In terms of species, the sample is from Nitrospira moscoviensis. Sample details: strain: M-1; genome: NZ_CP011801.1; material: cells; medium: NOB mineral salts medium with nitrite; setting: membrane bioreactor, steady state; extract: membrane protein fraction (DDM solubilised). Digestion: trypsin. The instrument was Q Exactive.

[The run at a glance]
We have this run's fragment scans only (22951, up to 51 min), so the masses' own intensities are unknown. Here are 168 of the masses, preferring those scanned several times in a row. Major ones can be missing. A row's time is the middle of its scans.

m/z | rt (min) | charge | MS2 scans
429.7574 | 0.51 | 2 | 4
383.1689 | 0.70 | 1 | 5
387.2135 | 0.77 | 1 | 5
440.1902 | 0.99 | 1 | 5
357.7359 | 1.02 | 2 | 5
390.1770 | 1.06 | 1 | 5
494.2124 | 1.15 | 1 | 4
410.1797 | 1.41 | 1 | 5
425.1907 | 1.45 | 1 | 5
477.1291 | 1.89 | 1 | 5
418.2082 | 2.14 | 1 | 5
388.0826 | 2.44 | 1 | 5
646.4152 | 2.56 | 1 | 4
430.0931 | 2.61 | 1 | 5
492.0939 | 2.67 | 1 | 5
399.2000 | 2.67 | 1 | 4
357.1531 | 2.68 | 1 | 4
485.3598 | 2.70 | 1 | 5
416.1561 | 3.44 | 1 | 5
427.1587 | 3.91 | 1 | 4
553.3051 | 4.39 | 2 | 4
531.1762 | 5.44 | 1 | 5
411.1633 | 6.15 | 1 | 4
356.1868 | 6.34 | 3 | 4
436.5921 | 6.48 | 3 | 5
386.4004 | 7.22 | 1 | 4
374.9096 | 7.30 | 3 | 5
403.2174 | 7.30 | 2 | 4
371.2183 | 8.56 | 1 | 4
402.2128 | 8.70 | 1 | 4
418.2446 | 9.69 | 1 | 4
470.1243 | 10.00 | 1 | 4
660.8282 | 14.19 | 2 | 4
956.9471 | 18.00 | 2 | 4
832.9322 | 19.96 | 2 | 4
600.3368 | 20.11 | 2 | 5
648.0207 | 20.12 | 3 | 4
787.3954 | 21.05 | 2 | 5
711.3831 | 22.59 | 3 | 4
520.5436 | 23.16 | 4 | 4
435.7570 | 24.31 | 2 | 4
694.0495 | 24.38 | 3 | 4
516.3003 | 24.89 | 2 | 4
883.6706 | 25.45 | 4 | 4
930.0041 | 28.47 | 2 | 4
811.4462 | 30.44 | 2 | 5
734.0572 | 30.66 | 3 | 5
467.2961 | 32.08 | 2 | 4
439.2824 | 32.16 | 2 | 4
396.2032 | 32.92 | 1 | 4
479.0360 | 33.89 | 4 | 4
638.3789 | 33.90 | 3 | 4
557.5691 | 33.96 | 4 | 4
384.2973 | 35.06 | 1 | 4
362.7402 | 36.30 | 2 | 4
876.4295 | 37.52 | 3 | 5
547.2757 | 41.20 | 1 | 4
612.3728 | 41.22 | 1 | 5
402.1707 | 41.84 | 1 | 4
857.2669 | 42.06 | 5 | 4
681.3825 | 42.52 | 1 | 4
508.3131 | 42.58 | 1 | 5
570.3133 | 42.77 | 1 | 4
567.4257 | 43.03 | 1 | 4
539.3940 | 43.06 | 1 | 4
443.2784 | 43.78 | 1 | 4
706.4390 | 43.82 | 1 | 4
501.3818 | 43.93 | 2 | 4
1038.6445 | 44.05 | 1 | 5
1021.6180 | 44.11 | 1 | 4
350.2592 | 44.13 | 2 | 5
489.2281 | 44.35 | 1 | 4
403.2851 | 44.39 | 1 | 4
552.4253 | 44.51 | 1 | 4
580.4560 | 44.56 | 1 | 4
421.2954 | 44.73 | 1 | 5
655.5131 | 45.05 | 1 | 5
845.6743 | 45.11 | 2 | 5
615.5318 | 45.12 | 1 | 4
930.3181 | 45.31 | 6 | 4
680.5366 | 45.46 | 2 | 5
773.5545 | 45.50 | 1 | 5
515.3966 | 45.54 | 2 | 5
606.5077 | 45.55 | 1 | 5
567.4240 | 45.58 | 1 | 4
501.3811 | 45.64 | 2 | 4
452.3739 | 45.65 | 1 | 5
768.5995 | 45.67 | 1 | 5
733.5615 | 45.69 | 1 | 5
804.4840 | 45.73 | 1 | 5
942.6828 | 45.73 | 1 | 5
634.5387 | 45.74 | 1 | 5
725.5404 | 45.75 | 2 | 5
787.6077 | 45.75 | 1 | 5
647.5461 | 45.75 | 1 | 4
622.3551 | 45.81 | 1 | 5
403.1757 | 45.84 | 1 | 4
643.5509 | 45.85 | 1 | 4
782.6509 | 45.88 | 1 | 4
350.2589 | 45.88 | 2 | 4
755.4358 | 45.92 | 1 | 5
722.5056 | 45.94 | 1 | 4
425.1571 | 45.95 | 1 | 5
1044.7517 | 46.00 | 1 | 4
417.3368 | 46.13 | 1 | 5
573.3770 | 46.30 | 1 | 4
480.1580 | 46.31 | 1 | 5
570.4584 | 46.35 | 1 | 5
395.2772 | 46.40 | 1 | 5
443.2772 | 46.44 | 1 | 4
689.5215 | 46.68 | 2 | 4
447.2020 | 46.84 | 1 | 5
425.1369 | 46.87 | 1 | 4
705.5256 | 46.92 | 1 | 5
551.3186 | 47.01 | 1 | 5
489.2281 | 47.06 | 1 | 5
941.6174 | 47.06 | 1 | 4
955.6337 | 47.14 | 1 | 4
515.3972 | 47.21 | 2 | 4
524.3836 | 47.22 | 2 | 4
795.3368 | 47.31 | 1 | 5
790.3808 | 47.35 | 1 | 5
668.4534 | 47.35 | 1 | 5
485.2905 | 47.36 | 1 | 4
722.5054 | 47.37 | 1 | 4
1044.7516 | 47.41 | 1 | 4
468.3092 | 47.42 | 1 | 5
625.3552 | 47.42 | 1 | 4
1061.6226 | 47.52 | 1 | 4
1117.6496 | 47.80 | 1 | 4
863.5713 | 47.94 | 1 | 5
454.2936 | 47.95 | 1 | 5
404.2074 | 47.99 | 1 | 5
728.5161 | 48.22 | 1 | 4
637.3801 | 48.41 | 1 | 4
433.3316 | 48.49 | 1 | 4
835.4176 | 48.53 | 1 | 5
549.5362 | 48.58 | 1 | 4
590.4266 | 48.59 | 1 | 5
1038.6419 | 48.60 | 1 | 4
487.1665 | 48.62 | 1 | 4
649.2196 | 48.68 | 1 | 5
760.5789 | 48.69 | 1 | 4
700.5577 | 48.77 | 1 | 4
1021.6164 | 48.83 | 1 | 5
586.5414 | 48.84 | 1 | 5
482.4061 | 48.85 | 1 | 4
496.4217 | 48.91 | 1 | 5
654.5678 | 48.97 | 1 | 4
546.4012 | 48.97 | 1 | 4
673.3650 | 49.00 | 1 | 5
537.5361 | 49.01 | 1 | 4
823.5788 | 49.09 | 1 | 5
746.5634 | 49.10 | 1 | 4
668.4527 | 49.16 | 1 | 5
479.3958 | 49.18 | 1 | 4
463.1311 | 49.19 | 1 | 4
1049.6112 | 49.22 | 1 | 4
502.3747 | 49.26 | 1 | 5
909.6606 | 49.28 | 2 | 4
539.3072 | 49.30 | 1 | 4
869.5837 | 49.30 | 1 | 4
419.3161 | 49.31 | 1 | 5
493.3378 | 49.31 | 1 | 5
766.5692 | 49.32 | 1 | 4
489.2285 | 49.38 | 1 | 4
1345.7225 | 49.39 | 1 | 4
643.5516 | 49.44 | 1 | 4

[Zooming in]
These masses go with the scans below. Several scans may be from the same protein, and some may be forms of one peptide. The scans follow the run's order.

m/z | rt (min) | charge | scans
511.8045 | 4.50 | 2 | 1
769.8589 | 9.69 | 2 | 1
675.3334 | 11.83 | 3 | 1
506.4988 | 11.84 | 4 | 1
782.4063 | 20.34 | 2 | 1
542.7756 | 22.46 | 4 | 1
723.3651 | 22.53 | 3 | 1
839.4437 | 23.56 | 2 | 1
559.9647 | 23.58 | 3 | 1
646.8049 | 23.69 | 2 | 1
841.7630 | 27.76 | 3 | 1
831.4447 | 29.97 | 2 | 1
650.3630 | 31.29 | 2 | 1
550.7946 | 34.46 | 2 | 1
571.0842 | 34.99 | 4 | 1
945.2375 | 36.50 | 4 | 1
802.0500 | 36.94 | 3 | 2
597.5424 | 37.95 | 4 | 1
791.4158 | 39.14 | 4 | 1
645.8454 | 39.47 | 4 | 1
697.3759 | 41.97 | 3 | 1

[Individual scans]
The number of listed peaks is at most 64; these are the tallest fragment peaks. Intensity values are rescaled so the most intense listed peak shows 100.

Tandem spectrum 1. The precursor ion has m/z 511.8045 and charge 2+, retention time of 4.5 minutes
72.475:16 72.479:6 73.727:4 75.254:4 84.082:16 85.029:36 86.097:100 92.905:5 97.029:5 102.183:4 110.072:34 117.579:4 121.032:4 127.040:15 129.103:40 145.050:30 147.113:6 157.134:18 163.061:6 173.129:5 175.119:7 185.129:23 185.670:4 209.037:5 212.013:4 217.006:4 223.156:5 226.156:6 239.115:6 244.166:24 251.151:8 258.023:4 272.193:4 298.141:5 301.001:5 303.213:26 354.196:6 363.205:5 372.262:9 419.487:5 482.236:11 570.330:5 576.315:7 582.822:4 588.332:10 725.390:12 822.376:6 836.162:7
First choice: LALHTDKPK
Confidence in the match: 99%
Source protein: DNA-directed RNA polymerase subunit alpha (rpoA, A0A0K2G9L2)
Labelled peaks: immonium K-17 = 84.082, immonium L/I = 86.097, immonium H = 110.072, y1-18 = 129.103, y1 = 147.113, a2 = 157.134, b2 = 185.129, internal LH-28 = 223.156, y2-18 = 226.156, internal HT = 239.115, y2 = 244.166, internal LH = 251.151, y6-18^2 = 354.196, y6^2 = 363.205, y3 = 372.262, internal HTDK = 482.236, y5-18 = 570.330, y5 = 588.332, y6 = 725.390

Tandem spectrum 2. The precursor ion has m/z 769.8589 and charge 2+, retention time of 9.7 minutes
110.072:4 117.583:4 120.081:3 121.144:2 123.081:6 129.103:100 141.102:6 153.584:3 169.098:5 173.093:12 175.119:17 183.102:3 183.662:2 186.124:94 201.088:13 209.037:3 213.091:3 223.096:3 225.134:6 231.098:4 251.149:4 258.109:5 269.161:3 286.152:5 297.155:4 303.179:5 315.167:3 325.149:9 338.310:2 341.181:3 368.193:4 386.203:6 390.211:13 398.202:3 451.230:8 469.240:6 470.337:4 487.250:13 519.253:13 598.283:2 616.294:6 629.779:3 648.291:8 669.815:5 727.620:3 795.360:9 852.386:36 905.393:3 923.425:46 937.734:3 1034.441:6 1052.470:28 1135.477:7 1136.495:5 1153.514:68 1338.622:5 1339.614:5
First choice: AEGKTEAGFEESQR
Confidence in the match: 99%
Source protein: DNA-directed RNA polymerase subunit alpha (rpoA, A0A0K2G9L2)
Labelled peaks: immonium F = 120.081, a2 = 173.093, y1 = 175.119, internal GK = 186.124, b2 = 201.088, internal TE = 231.098, b3 = 258.109, y2-17 = 286.152, internal EGK-18 = 297.155, y2 = 303.179, internal EGK = 315.167, b4-18 = 368.193, b4 = 386.203, y3 = 390.211, b5-18 = 469.240, b5 = 487.250, y4 = 519.253, b6-18 = 598.283, b6 = 616.294, y5 = 648.291, y12^2 = 669.815, y6 = 795.360, y7 = 852.386, y8 = 923.425, y9-18 = 1034.441, y9 = 1052.470, y10-17 = 1136.495, y10 = 1153.514, y12 = 1338.622, y12 isotope = 1339.614

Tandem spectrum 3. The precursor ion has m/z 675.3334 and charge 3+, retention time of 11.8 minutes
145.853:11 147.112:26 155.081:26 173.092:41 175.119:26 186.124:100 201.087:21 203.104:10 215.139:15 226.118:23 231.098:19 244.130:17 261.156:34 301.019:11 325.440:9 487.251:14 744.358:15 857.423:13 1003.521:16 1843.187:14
First choice: AEGKTEAGFEESQREINK with an M+1 precursor
Confidence in the match: 90%
Source protein: DNA-directed RNA polymerase subunit alpha (rpoA, A0A0K2G9L2)
Labelled peaks: y1 = 147.112, a2 = 173.092, internal GK = 186.124, b2 = 201.087, internal TE-28 = 203.104, internal TE = 231.098, b5^2 = 244.130, y2 = 261.156, b5 = 487.251, b8 = 744.358, y8 = 1003.521

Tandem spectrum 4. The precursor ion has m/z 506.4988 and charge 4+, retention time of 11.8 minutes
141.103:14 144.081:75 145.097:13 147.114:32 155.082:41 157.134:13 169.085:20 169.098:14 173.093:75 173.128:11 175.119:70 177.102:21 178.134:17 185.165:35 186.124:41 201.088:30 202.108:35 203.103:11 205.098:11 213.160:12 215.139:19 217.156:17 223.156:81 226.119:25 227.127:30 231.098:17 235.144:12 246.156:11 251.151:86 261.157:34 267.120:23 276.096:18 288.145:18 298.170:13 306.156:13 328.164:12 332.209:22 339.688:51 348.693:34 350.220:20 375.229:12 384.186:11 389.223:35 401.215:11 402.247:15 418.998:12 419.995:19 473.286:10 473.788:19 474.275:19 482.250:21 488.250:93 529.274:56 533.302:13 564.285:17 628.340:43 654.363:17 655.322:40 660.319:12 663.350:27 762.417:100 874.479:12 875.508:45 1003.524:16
Against scan 2, the neutral mass is about 484.26 Da heavier. Shared peaks include that scan's b2. Shifted by that mass: scan 2's y3 to 874.479 (y7 here), y4 to 1003.524 (y8 here).
First choice: AEGKTEAGFEESQREINK
Confidence in the match: 90%
Source protein: DNA-directed RNA polymerase subunit alpha (rpoA, A0A0K2G9L2)
Labelled peaks: y1 = 147.114, a2 = 173.093, b2 = 201.088, y2 = 261.157, y11-17^2 = 660.319, y7 = 874.479, y8 = 1003.524

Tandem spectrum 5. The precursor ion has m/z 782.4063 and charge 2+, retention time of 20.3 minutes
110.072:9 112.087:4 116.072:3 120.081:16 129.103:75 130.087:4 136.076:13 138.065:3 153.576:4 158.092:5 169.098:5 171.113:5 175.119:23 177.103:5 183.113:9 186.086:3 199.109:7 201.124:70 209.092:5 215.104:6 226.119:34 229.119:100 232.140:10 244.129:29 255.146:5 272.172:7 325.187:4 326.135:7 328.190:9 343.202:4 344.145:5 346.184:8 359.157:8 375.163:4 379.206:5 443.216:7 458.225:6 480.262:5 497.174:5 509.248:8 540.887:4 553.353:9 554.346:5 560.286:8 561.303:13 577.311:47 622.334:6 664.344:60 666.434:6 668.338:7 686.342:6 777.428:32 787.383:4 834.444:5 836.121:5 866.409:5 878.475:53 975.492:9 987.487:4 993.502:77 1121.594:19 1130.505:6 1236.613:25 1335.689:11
First choice: VEVDKDTLSPTFGR
Confidence in the match: 99%
Source protein: DNA-directed RNA polymerase subunit alpha (rpoA, A0A0K2G9L2)
Labelled peaks: immonium R-17 = 112.087, immonium F = 120.081, y1-17 = 158.092, internal PT-28 = 171.113, y1 = 175.119, internal PT = 199.109, a2 = 201.124, internal VD = 215.104, b2 = 229.119, y2 = 232.140, internal DK = 244.129, internal EVD-18 = 326.135, b3 = 328.190, internal EVD = 344.145, internal DKD = 359.157, y3 = 379.206, b4 = 443.216, internal VDKD = 458.225, y4 = 480.262, y5-17 = 560.286, y10^2 = 561.303, y5 = 577.311, y6 = 664.344, y12^2 = 668.338, b6 = 686.342, y7 = 777.428, b7 = 787.383, y8 = 878.475, y9-18 = 975.492, b9 = 987.487, y9 = 993.502, y10 = 1121.594, y11 = 1236.613, y12 = 1335.689

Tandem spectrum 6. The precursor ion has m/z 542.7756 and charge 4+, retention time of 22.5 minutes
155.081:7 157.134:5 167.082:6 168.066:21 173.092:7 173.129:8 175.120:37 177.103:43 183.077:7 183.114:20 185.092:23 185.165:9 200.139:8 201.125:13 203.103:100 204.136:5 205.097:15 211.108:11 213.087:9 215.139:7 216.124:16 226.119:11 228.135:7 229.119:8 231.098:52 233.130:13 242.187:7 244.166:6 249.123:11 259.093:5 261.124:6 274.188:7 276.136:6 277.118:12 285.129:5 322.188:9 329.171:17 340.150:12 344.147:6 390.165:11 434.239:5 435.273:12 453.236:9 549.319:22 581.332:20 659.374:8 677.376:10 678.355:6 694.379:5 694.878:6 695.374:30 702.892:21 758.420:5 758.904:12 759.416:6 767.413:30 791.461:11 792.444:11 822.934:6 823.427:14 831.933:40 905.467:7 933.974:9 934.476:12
First choice: TEAGFEESQREINKNLFR
Confidence in the match: 99%
Source protein: DNA-directed RNA polymerase subunit alpha (rpoA, A0A0K2G9L2)
Labelled peaks: y1 = 175.120, internal GF-28 = 177.103, internal IN-28 = 200.139, a2 = 203.103, internal GF = 205.097, b2-18 = 213.087, internal IN = 228.135, b2 = 231.098, internal FE-28 = 249.123, internal EE = 259.093, internal AGF = 276.136, internal FE = 277.118, y2 = 322.188, y3 = 435.273, y4 = 549.319, y10^2 = 659.374, y11-17^2 = 694.379, y11-17^2 isotope = 694.878, y11^2 = 702.892, y12-17^2 = 758.904, y12^2 = 767.413, y6 = 791.461, y13-18^2 = 822.934, y13-17^2 = 823.427, y13^2 = 831.933, y14^2 = 905.467, y15^2 = 933.974, y15^2 isotope = 934.476

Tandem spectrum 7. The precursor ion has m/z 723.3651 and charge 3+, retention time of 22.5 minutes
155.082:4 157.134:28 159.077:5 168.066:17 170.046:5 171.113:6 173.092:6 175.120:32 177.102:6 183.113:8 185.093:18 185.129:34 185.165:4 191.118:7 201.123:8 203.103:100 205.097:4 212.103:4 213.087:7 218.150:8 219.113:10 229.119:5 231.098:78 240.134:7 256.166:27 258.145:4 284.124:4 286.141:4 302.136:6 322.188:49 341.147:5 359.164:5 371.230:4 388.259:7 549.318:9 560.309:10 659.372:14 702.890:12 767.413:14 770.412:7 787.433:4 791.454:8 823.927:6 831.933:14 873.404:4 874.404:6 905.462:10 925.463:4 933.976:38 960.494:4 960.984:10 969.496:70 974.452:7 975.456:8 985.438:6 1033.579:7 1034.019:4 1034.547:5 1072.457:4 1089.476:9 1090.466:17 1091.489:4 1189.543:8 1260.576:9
The same neutral mass as scan 6, at another charge and at about the same time. Recurring here: scan 6's y4, y6, y10^2, y11^2, y12^2, y13^2, y14^2 and y15^2.
First choice: TEAGFEESQREINKNLFR
Confidence in the match: 99%
Source protein: DNA-directed RNA polymerase subunit alpha (rpoA, A0A0K2G9L2)
Labelled peaks: y1 = 175.120, internal GF-28 = 177.102, a2 = 203.103, internal GF = 205.097, b2-18 = 213.087, b2 = 231.098, b3-18 = 284.124, b3 = 302.136, y2 = 322.188, b4-18 = 341.147, y4 = 549.318, y10^2 = 659.372, y11^2 = 702.890, y12^2 = 767.413, y6 = 791.454, y13^2 = 831.933, y14^2 = 905.462, y15-17^2 = 925.463, y15^2 = 933.976, y16-18^2 = 960.494, y16-17^2 = 960.984, y16^2 = 969.496, y8 = 1033.579, y17^2 = 1034.019

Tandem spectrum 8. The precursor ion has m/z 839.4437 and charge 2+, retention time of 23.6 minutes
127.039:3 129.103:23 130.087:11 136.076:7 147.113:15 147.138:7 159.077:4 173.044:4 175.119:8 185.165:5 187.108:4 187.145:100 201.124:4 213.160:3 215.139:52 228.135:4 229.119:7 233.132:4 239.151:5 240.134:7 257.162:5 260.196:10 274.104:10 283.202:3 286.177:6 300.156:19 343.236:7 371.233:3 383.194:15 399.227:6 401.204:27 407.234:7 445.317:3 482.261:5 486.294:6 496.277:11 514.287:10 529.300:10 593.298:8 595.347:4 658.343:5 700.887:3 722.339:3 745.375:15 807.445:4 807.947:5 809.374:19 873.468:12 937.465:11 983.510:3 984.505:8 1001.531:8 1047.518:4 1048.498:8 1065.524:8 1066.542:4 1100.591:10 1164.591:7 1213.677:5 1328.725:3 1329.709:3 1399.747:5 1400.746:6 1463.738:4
First choice: TIADLVQKSEGEM[Oxidation]LK
Confidence in the match: 99%
Source protein: DNA-directed RNA polymerase subunit alpha (rpoA, A0A0K2G9L2)
Labelled peaks: y1-18 = 129.103, y1-17 = 130.087, y1 = 147.113, internal LV-28 = 185.165, a2 = 187.145, internal DL-28 = 201.124, internal LV = 213.160, b2 = 215.139, internal VQ = 228.135, internal DL = 229.119, internal QK = 257.162, y2 = 260.196, internal SEG = 274.104, b3 = 286.177, internal IAD = 300.156, y3-64 = 343.236, b4-18 = 383.194, internal ADLV = 399.227, b4 = 401.204, y3 = 407.234, a5 = 486.294, b5-18 = 496.277, b5 = 514.287, y5-64 = 529.300, y5 = 593.298, b6-18 = 595.347, y6-64 = 658.343, y6 = 722.339, y7-64 = 745.375, precursor-64^2 = 807.445, precursor-64^2 isotope = 807.947, y7 = 809.374, y8-64 = 873.468, y8 = 937.465, y9-64 = 1001.531, y9-18 = 1047.518, y9-17 = 1048.498, y9 = 1065.524, y10-64 = 1100.591, y10 = 1164.591, y11-64 = 1213.677, y13-64 = 1399.747, y13-64 isotope = 1400.746, y13 = 1463.738

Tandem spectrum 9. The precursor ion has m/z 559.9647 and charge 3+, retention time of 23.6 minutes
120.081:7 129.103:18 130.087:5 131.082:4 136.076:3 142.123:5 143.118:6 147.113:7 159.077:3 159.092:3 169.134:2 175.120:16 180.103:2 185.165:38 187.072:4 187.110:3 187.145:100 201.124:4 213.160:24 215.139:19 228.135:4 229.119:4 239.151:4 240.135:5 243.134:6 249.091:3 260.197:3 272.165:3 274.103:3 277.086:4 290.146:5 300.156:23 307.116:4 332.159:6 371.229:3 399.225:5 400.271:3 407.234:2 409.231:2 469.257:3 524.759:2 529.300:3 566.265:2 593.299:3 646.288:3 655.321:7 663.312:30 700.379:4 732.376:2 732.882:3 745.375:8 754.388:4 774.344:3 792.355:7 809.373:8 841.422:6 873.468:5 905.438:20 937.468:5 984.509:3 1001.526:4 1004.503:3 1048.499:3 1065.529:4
Same neutral mass as scan 8, in a different charge state and at about the same time. Recurring here: that scan's b2, y1, y2, y3, y5, y7, y8 and y9.
First choice: TIADLVQKSEGEM[Oxidation]LK
Confidence in the match: 99%
Source protein: DNA-directed RNA polymerase subunit alpha (rpoA, A0A0K2G9L2)
Labelled peaks: y1-18 = 129.103, y1-17 = 130.087, y1 = 147.113, a2 = 187.145, b2 = 215.139, y2 = 260.197, internal SEG = 274.103, internal IAD = 300.156, internal ADLV = 399.225, y3 = 407.234, y9-17^2 = 524.759, y5-64 = 529.300, y5 = 593.299, y13-64^2 = 700.379, y13^2 = 732.376, y13^2 isotope = 732.882, y7-64 = 745.375, y7 = 809.373, y8-64 = 873.468, y8 = 937.468, y9-64 = 1001.526, y9-17 = 1048.499, y9 = 1065.529

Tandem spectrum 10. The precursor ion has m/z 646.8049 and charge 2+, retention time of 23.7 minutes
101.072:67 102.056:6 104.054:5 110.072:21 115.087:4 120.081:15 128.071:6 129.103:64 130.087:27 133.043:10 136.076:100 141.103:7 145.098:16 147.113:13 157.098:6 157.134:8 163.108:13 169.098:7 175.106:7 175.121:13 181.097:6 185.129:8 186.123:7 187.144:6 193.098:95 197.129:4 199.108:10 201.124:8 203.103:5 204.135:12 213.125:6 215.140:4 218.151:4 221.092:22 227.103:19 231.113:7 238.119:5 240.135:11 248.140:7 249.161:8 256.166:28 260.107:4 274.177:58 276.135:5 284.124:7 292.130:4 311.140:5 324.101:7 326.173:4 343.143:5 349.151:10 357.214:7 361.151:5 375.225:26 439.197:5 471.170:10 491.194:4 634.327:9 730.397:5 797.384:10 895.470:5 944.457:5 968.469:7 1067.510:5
First choice: no confident match

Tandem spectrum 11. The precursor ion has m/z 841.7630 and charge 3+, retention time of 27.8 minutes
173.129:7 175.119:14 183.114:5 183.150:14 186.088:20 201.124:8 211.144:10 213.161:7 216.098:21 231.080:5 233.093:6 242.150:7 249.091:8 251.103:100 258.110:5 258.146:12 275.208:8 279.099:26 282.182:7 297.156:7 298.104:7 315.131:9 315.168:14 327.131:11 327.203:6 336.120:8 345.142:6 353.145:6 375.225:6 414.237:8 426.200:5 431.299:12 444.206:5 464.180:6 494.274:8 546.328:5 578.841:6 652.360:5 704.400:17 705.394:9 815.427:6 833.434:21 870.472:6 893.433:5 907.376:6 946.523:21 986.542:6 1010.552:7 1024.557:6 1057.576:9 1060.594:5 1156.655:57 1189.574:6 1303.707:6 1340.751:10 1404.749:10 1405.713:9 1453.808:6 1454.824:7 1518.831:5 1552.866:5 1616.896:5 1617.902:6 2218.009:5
First choice: DYGQESQVVITM[Oxidation]PLLEGTDGVKK
Confidence in the match: 99%
Source protein: Tyrosine--tRNA ligase (tyrS, A0A0K2GCB0)
Labelled peaks: internal PL-28 = 183.150, internal GQ = 186.088, internal PL = 211.144, internal VI = 213.161, internal SQ = 216.098, internal TM[Oxidation]-18 = 231.080, internal TM[Oxidation] = 249.091, a2 = 251.103, internal QE = 258.110, y2 = 275.208, b2 = 279.099, internal SQV-18 = 297.156, internal GQE = 315.131, internal SQV = 315.168, internal QES-18 = 327.131, internal QVV = 327.203, b3 = 336.120, internal QES = 345.142, internal SQVV = 414.237, y4 = 431.299, b4 = 464.180, y5 = 546.328, y11^2 = 578.841, y12^2 = 652.360, y7 = 704.400, y8-18 = 815.427, y8 = 833.434, b8 = 907.376, y9 = 946.523, y11 = 1156.655, y12 = 1303.707, y13-64 = 1340.751, y13 = 1404.749, y15 = 1616.896, y15 isotope = 1617.902

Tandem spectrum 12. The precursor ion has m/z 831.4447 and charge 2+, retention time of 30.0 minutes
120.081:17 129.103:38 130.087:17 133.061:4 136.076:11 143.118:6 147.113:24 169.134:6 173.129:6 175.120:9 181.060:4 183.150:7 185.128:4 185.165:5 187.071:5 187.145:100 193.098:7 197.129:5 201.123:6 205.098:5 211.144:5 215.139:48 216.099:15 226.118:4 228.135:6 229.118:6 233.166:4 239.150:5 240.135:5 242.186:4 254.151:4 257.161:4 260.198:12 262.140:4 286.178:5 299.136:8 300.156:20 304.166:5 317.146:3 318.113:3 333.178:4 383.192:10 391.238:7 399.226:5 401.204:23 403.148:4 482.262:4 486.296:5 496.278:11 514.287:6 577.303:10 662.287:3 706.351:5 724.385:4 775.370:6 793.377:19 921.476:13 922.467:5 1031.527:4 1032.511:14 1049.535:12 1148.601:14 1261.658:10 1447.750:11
Relative to scan 9, this peptide measures about 16.00 Da lighter. Shared peaks include scan 9's b2, y1 and y2. Shifted by that mass: scan 9's y3 to 391.238, y5 to 577.303, y7 to 793.377, y8 to 921.476, y9 to 1049.535.
First choice: TIADLVQKSEGEMLK
Confidence in the match: 99%
Source protein: DNA-directed RNA polymerase subunit alpha (rpoA, A0A0K2G9L2)
Labelled peaks: y1-18 = 129.103, y1-17 = 130.087, y1 = 147.113, internal IA = 185.128, internal AD = 187.071, a2 = 187.145, b2-18 = 197.129, internal DL-28 = 201.123, b2 = 215.139, internal VQ = 228.135, internal DL = 229.118, y2-18 = 242.186, internal QK = 257.161, y2 = 260.198, b3 = 286.178, internal IAD = 300.156, internal GEM = 318.113, b4-18 = 383.192, y3 = 391.238, internal ADLV = 399.226, b4 = 401.204, internal SEGE = 403.148, a5 = 486.296, b5-18 = 496.278, b5 = 514.287, y5 = 577.303, y6 = 706.351, y13^2 = 724.385, y7-18 = 775.370, y7 = 793.377, y8 = 921.476, y9-18 = 1031.527, y9-17 = 1032.511, y9 = 1049.535, y10 = 1148.601, y13 = 1447.750

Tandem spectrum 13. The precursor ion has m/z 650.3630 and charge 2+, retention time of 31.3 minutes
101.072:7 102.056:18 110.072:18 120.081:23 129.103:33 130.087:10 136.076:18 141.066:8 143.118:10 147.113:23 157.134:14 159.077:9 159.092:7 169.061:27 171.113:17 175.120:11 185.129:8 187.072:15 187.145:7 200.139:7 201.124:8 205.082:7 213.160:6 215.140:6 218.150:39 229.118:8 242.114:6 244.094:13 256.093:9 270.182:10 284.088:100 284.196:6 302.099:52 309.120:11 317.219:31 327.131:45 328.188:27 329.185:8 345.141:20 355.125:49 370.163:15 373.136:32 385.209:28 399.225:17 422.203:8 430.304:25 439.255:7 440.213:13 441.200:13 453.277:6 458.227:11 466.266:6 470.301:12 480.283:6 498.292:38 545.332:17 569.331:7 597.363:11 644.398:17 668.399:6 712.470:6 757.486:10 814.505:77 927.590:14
First choice: EGDAIGLVDLVAK
Confidence in the match: 99%
Source protein: Tyrosine--tRNA ligase (tyrS, A0A0K2GCB0)
Labelled peaks: a1 = 102.056, y1-18 = 129.103, y1-17 = 130.087, internal IG-28 = 143.118, y1 = 147.113, internal AI-28 = 157.134, a2 = 159.077, b2-18 = 169.061, internal IG = 171.113, internal AI = 185.129, b2 = 187.072, y2-18 = 200.139, y2-17 = 201.124, internal LV = 213.160, y2 = 218.150, internal DL = 229.118, internal GDA = 244.094, internal GLV = 270.182, b3-18 = 284.088, internal IGL = 284.196, b3 = 302.099, y3 = 317.219, internal LVD = 328.188, a4 = 345.141, b4-18 = 355.125, b4 = 373.136, internal GLVD = 385.209, internal DLVA = 399.225, y4 = 430.304, y5 = 545.332, y6 = 644.398, y7 = 757.486, y8 = 814.505, y9 = 927.590

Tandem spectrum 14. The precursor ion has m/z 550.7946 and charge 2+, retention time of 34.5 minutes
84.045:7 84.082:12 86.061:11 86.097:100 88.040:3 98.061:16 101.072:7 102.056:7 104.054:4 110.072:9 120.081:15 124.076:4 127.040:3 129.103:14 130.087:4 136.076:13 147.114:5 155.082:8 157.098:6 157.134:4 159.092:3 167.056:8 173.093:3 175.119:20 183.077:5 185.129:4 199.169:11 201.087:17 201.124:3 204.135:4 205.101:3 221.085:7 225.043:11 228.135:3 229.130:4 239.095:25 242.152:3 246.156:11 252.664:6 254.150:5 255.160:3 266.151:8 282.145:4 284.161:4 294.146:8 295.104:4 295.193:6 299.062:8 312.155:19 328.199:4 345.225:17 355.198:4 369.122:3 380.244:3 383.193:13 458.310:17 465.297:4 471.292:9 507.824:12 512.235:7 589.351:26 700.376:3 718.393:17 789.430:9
First choice: [Gln->pyro-Glu]-QSLAEMIVAR
Confidence in the match: 99%
Source protein: Tyrosine--tRNA ligase (tyrS, A0A0K2GCB0)
Labelled peaks: a1 = 84.045, immonium L/I = 86.097, immonium Q = 101.072, immonium E = 102.056, immonium M = 104.054, internal LA-28 = 157.134, internal AE-28 = 173.093, y1 = 175.119, internal AE-18 = 183.077, internal LA = 185.129, internal AE = 201.087, internal SL = 201.124, y2-17 = 229.130, y2 = 246.156, a3 = 284.161, b3-18 = 294.146, b3 = 312.155, y3-17 = 328.199, y3 = 345.225, a4 = 355.198, b4 = 383.193, y4 = 458.310, b5 = 512.235, y5 = 589.351, y6-18 = 700.376, y6 = 718.393, y7 = 789.430

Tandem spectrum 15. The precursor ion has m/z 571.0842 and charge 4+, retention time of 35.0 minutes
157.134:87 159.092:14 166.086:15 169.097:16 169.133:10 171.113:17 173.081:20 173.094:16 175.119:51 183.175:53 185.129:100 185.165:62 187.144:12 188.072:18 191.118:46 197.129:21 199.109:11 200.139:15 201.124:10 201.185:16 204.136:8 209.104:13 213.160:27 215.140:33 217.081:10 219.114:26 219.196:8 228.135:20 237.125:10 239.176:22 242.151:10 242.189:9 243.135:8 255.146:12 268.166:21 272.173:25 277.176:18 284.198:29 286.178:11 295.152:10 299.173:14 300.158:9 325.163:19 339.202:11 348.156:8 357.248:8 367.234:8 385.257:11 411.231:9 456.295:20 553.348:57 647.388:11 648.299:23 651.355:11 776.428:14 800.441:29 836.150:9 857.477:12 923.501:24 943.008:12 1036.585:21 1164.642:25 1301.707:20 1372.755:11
First choice: LAVLTAINIAHQLFESEKKR
Confidence in the match: 99%
Source protein: Cell division protein ZapA (NITMOv2_4172, A0A0K2GIV8)
Labelled peaks: a2 = 157.134, y1 = 175.119, b2 = 185.129, internal LTA-18 = 268.166, b3 = 284.198, internal LTA = 286.178, internal AIN = 299.173, y5 = 647.388, y10^2 = 651.355, y6 = 776.428, y13^2 = 800.441, y7 = 923.501, y8 = 1036.585, y9 = 1164.642, y10 = 1301.707, y11 = 1372.755

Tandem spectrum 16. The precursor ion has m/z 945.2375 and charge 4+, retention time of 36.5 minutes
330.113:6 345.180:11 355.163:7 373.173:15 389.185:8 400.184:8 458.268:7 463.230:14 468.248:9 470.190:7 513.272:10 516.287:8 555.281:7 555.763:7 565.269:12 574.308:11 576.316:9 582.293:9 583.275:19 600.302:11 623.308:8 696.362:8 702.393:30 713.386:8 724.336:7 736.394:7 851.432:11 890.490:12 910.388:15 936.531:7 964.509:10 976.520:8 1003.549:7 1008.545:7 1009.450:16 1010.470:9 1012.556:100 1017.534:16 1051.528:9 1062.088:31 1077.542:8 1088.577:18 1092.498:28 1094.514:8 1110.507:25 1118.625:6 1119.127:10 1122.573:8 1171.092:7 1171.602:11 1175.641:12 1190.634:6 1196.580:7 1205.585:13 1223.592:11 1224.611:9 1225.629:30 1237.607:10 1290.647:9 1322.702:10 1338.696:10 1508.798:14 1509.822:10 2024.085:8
First choice: GSDIVHDADVTILTPDLHIATLDKDASLDIEM[Oxidation]TVK
Confidence in the match: 90%
Source protein: DNA-directed RNA polymerase subunit alpha (rpoA, A0A0K2G9L2)
Labelled peaks: a4 = 345.180, b4-18 = 355.163, b4 = 373.173, b8-18^2 = 389.185, internal PDLH = 463.230, b11^2 = 555.763, internal PDLHI = 576.316, y5 = 623.308, b7 = 724.336, y6 = 736.394, y7 = 851.432, b9 = 910.388, y8 = 964.509, b28^3 = 976.520, b10 = 1009.450, y9 = 1051.528, b11-18 = 1092.498, b11 = 1110.507, y10 = 1122.573, y21^2 = 1171.092, y21^2 isotope = 1171.602, b12-18 = 1205.585, b12 = 1223.592, y11 = 1237.607

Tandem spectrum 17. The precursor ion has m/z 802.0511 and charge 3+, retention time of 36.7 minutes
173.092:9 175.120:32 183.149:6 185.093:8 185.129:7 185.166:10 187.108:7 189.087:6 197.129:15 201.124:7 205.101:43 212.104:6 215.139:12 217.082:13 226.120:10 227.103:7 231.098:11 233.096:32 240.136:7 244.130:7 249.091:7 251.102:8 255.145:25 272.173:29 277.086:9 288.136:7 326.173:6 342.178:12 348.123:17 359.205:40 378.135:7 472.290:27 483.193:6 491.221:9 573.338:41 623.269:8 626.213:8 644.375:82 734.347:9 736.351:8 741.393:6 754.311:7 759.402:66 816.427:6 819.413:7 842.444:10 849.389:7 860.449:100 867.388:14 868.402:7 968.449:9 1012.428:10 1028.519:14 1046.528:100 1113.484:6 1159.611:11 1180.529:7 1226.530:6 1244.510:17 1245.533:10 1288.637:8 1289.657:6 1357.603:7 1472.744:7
First choice: MTDYDKLTM[Oxidation]EIWTDATISPR with an M+1 precursor
Confidence in the match: 99%
Source protein: DNA-directed RNA polymerase subunit alpha (rpoA, A0A0K2G9L2)
Labelled peaks: internal AT = 173.092, y1 = 175.120, internal SP = 185.093, internal TD-28 = 189.087, internal LT-18 = 197.129, internal IS = 201.124, a2 = 205.101, internal LT = 215.139, internal TD = 217.082, b2 = 233.096, internal DK = 244.130, internal TM[Oxidation] = 249.091, y2-17 = 255.145, y2 = 272.173, internal M[Oxidation]E = 277.086, internal WT = 288.136, y3-17 = 342.178, b3 = 348.123, y3 = 359.205, internal TM[Oxidation]E = 378.135, y4 = 472.290, internal LTM[Oxidation]E = 491.221, y5 = 573.338, b5 = 626.213, y6 = 644.375, y7-18 = 741.393, b6 = 754.311, y7 = 759.402, y8-18 = 842.444, b7-18 = 849.389, y8 = 860.449, b7 = 867.388, b8 = 968.449, y17^2 = 1028.519, y9 = 1046.528, y10 = 1159.611, b10-64 = 1180.529, b10 = 1244.510, b11 = 1357.603, y13-64 = 1472.744

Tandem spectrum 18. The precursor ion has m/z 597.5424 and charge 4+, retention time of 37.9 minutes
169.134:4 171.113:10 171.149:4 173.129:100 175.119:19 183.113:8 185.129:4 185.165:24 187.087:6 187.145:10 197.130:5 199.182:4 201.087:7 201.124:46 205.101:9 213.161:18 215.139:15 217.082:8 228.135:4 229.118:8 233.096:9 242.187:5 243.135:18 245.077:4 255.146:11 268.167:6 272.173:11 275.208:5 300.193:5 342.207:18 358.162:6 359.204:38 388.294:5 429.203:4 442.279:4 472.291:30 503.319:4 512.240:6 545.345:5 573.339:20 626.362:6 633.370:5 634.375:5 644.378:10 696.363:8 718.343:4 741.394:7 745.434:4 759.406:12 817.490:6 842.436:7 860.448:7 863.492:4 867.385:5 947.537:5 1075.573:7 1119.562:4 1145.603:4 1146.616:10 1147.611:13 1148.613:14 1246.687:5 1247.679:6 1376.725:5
First choice: MTDYDKLTMEIWTDATISPR
Confidence in the match: 90%
Source protein: DNA-directed RNA polymerase subunit alpha (rpoA, A0A0K2G9L2)
Labelled peaks: y1 = 175.119, a2 = 205.101, y4-17^2 = 228.135, b2 = 233.096, y2-17 = 255.146, y2 = 272.173, y3 = 359.204, y4 = 472.291, y5 = 573.339, y6-18 = 626.362, y6 = 644.378, y7-18 = 741.394, y7 = 759.406, y8-18 = 842.436, y8 = 860.448, b7 = 867.385, y19-18^2 = 1119.562
Looks chimeric with: TVVLEVAEEALEDLKK, charge 3, m/z 596.01; its peaks: b2 = 201.124, y2 = 275.208, b3 = 300.193, y3 = 388.294, y4 = 503.319, y10 = 1145.603

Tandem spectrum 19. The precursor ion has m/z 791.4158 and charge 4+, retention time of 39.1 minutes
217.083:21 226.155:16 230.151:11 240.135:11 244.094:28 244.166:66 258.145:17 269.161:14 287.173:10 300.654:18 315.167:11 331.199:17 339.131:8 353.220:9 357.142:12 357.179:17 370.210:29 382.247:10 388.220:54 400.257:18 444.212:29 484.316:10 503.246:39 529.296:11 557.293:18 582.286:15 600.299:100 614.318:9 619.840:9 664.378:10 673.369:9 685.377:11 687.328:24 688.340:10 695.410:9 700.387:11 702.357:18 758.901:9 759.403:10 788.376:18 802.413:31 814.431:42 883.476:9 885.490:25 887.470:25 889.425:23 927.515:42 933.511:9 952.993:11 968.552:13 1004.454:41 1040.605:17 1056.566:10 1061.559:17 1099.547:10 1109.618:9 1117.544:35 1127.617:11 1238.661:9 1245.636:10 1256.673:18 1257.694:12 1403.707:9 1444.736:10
First choice: SLNEIKEILSEMGLSLGTKIDTTSPN[Deamidated]GSPK with an M+2 precursor
Confidence in the match: 90%
Source protein: DNA-directed RNA polymerase subunit alpha (rpoA, A0A0K2G9L2)
Labelled peaks: internal SE = 217.083, y2-18 = 226.155, internal TK = 230.151, internal KE-18 = 240.135, internal NE = 244.094, y2 = 244.166, internal KE = 258.145, a3 = 287.173, y6^2 = 300.654, b3 = 315.167, y3 = 331.199, internal SPN[Deamidated]G = 357.142, internal LNE = 357.179, y4-18 = 370.210, y4 = 388.220, internal LGTK = 400.257, b4 = 444.212, internal IKEI = 484.316, y5 = 503.246, a5 = 529.296, b5 = 557.293, y6-18 = 582.286, y6 = 600.299, y12-18^2 = 614.318, b11-18^2 = 619.840, y7 = 687.328, y14^2 = 702.357, y15^2 = 758.901, y15^2 isotope = 759.403, y8 = 788.376, y16^2 = 802.413, b7 = 814.431, y18^2 = 887.470, y9 = 889.425, b8 = 927.515, y19^2 = 952.993, y10 = 1004.454, b9 = 1040.605, b10-18 = 1109.618, y11 = 1117.544, b11-18 = 1238.661, y12 = 1245.636, b11 = 1256.673, y14 = 1403.707, b13 = 1444.736

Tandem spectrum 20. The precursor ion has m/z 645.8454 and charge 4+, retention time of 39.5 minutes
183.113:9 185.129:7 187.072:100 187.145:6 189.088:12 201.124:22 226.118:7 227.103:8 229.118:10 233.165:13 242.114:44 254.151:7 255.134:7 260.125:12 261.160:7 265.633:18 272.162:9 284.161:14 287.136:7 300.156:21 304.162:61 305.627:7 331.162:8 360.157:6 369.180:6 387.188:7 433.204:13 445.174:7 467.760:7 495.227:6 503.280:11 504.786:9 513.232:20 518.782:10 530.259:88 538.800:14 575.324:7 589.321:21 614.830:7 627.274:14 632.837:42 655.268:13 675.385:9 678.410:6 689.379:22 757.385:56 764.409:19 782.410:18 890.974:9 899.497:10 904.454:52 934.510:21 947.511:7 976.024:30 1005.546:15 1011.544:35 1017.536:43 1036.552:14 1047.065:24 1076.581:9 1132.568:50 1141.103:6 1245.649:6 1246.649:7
First choice: DALSTAAGILREHIDIFINPEER
Confidence in the match: 99%
Source protein: DNA-directed RNA polymerase subunit alpha (rpoA, A0A0K2G9L2)
Labelled peaks: internal LS-18 = 183.113, internal AL = 185.129, b2 = 187.072, internal ST = 189.088, internal LS = 201.124, internal PE = 227.103, internal ID = 229.118, internal IF-28 = 233.165, internal STA-18 = 242.114, internal STA = 260.125, internal IF = 261.160, y4^2 = 265.633, a3 = 272.162, y2-17 = 287.136, b3 = 300.156, y2 = 304.162, internal STAA = 331.162, b4-18 = 369.180, b4 = 387.188, y3 = 433.204, y4-17 = 513.232, y4 = 530.259, y5-17 = 627.274, y6 = 757.385, b15^2 = 782.410, y14^2 = 890.974, y7 = 904.454, y15^2 = 947.511, y16^2 = 976.024, y17^2 = 1011.544, y8 = 1017.536, y18^2 = 1047.065, y9 = 1132.568, y20^2 = 1141.103, y10 = 1245.649, y10 isotope = 1246.649

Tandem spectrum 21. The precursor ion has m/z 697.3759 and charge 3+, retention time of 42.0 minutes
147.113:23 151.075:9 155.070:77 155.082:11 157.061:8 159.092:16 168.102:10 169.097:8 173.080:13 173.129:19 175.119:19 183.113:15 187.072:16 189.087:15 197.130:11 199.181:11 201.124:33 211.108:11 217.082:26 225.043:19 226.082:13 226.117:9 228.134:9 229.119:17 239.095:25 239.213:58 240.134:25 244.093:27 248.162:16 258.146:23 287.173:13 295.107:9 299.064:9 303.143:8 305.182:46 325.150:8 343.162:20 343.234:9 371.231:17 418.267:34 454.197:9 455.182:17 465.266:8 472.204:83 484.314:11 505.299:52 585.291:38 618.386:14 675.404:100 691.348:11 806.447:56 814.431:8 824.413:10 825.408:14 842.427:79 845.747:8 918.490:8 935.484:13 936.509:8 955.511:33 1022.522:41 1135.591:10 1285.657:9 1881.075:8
First choice: [Formyl]-SLNEIKEILSEMGLSLGTK
Confidence in the match: 85%
Source protein: DNA-directed RNA polymerase subunit alpha (rpoA, A0A0K2G9L2)
Labelled peaks: y1 = 147.113, internal SE-28 = 189.087, a2 = 201.124, b2-18 = 211.108, internal SE = 217.082, internal NE-18 = 226.082, internal LN = 228.134, b2 = 229.119, internal KE-18 = 240.134, internal NE = 244.093, y2 = 248.162, internal KE = 258.146, y3-18 = 287.173, y3 = 305.182, b3-18 = 325.150, b3 = 343.162, internal EIK = 371.231, y4 = 418.267, b4-18 = 454.197, b4-17 = 455.182, b4 = 472.204, internal IKEI = 484.314, y5 = 505.299, b5 = 585.291, y6 = 618.386, y7 = 675.404, y8 = 806.447, a7 = 814.431, b7-18 = 824.413, b7-17 = 825.408, b7 = 842.427, y9 = 935.484, b8 = 955.511, y10 = 1022.522

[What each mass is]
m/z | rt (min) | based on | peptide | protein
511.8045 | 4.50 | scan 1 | LALHTDKPK | rpoA
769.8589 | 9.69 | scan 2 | AEGKTEAGFEESQR | rpoA
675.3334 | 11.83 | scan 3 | AEGKTEAGFEESQREINK with an M+1 precursor | rpoA
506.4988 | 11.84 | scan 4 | AEGKTEAGFEESQREINK | rpoA
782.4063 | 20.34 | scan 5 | VEVDKDTLSPTFGR | rpoA
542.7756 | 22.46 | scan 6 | TEAGFEESQREINKNLFR | rpoA
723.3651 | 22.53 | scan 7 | TEAGFEESQREINKNLFR | rpoA
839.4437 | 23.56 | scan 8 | TIADLVQKSEGEM[Oxidation]LK | rpoA
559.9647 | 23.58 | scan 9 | TIADLVQKSEGEM[Oxidation]LK | rpoA
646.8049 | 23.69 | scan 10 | unlabelled | -
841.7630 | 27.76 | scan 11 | DYGQESQVVITM[Oxidation]PLLEGTDGVKK | tyrS
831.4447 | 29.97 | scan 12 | TIADLVQKSEGEMLK | rpoA
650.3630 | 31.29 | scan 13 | EGDAIGLVDLVAK | tyrS
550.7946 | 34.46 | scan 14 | [Gln->pyro-Glu]-QSLAEMIVAR | tyrS
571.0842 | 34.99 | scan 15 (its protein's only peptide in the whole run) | LAVLTAINIAHQLFESEKKR | Cell division protein ZapA (A0A0K2GIV8) (rests on one peptide)
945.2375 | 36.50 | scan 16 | GSDIVHDADVTILTPDLHIATLDKDASLDIEM[Oxidation]TVK | rpoA
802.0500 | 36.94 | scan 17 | MTDYDKLTM[Oxidation]EIWTDATISPR with an M+1 precursor | rpoA
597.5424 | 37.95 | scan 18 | MTDYDKLTMEIWTDATISPR | rpoA
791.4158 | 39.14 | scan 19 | SLNEIKEILSEMGLSLGTKIDTTSPN[Deamidated]GSPK with an M+2 precursor | rpoA
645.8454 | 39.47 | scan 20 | DALSTAAGILREHIDIFINPEER | rpoA
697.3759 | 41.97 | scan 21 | [Formyl]-SLNEIKEILSEMGLSLGTK | rpoA

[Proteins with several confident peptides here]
- Scans 1, 2, 3, 4, 5, 6, 7, 8, 9, 12, 16, 17, 18, 19, 20 and 21: 11 peptides of DNA-directed RNA polymerase subunit alpha (rpoA, A0A0K2G9L2). These scans cover residues 14-27, 92-100, 114-148, 193-257, 279-293 and 301-330 of its 332 residues.
- Scans 11, 13 and 14: 3 peptides of Tyrosine--tRNA ligase (tyrS, A0A0K2GCB0). These scans cover residues 208-230, 285-294 and 334-346 of its 403 residues.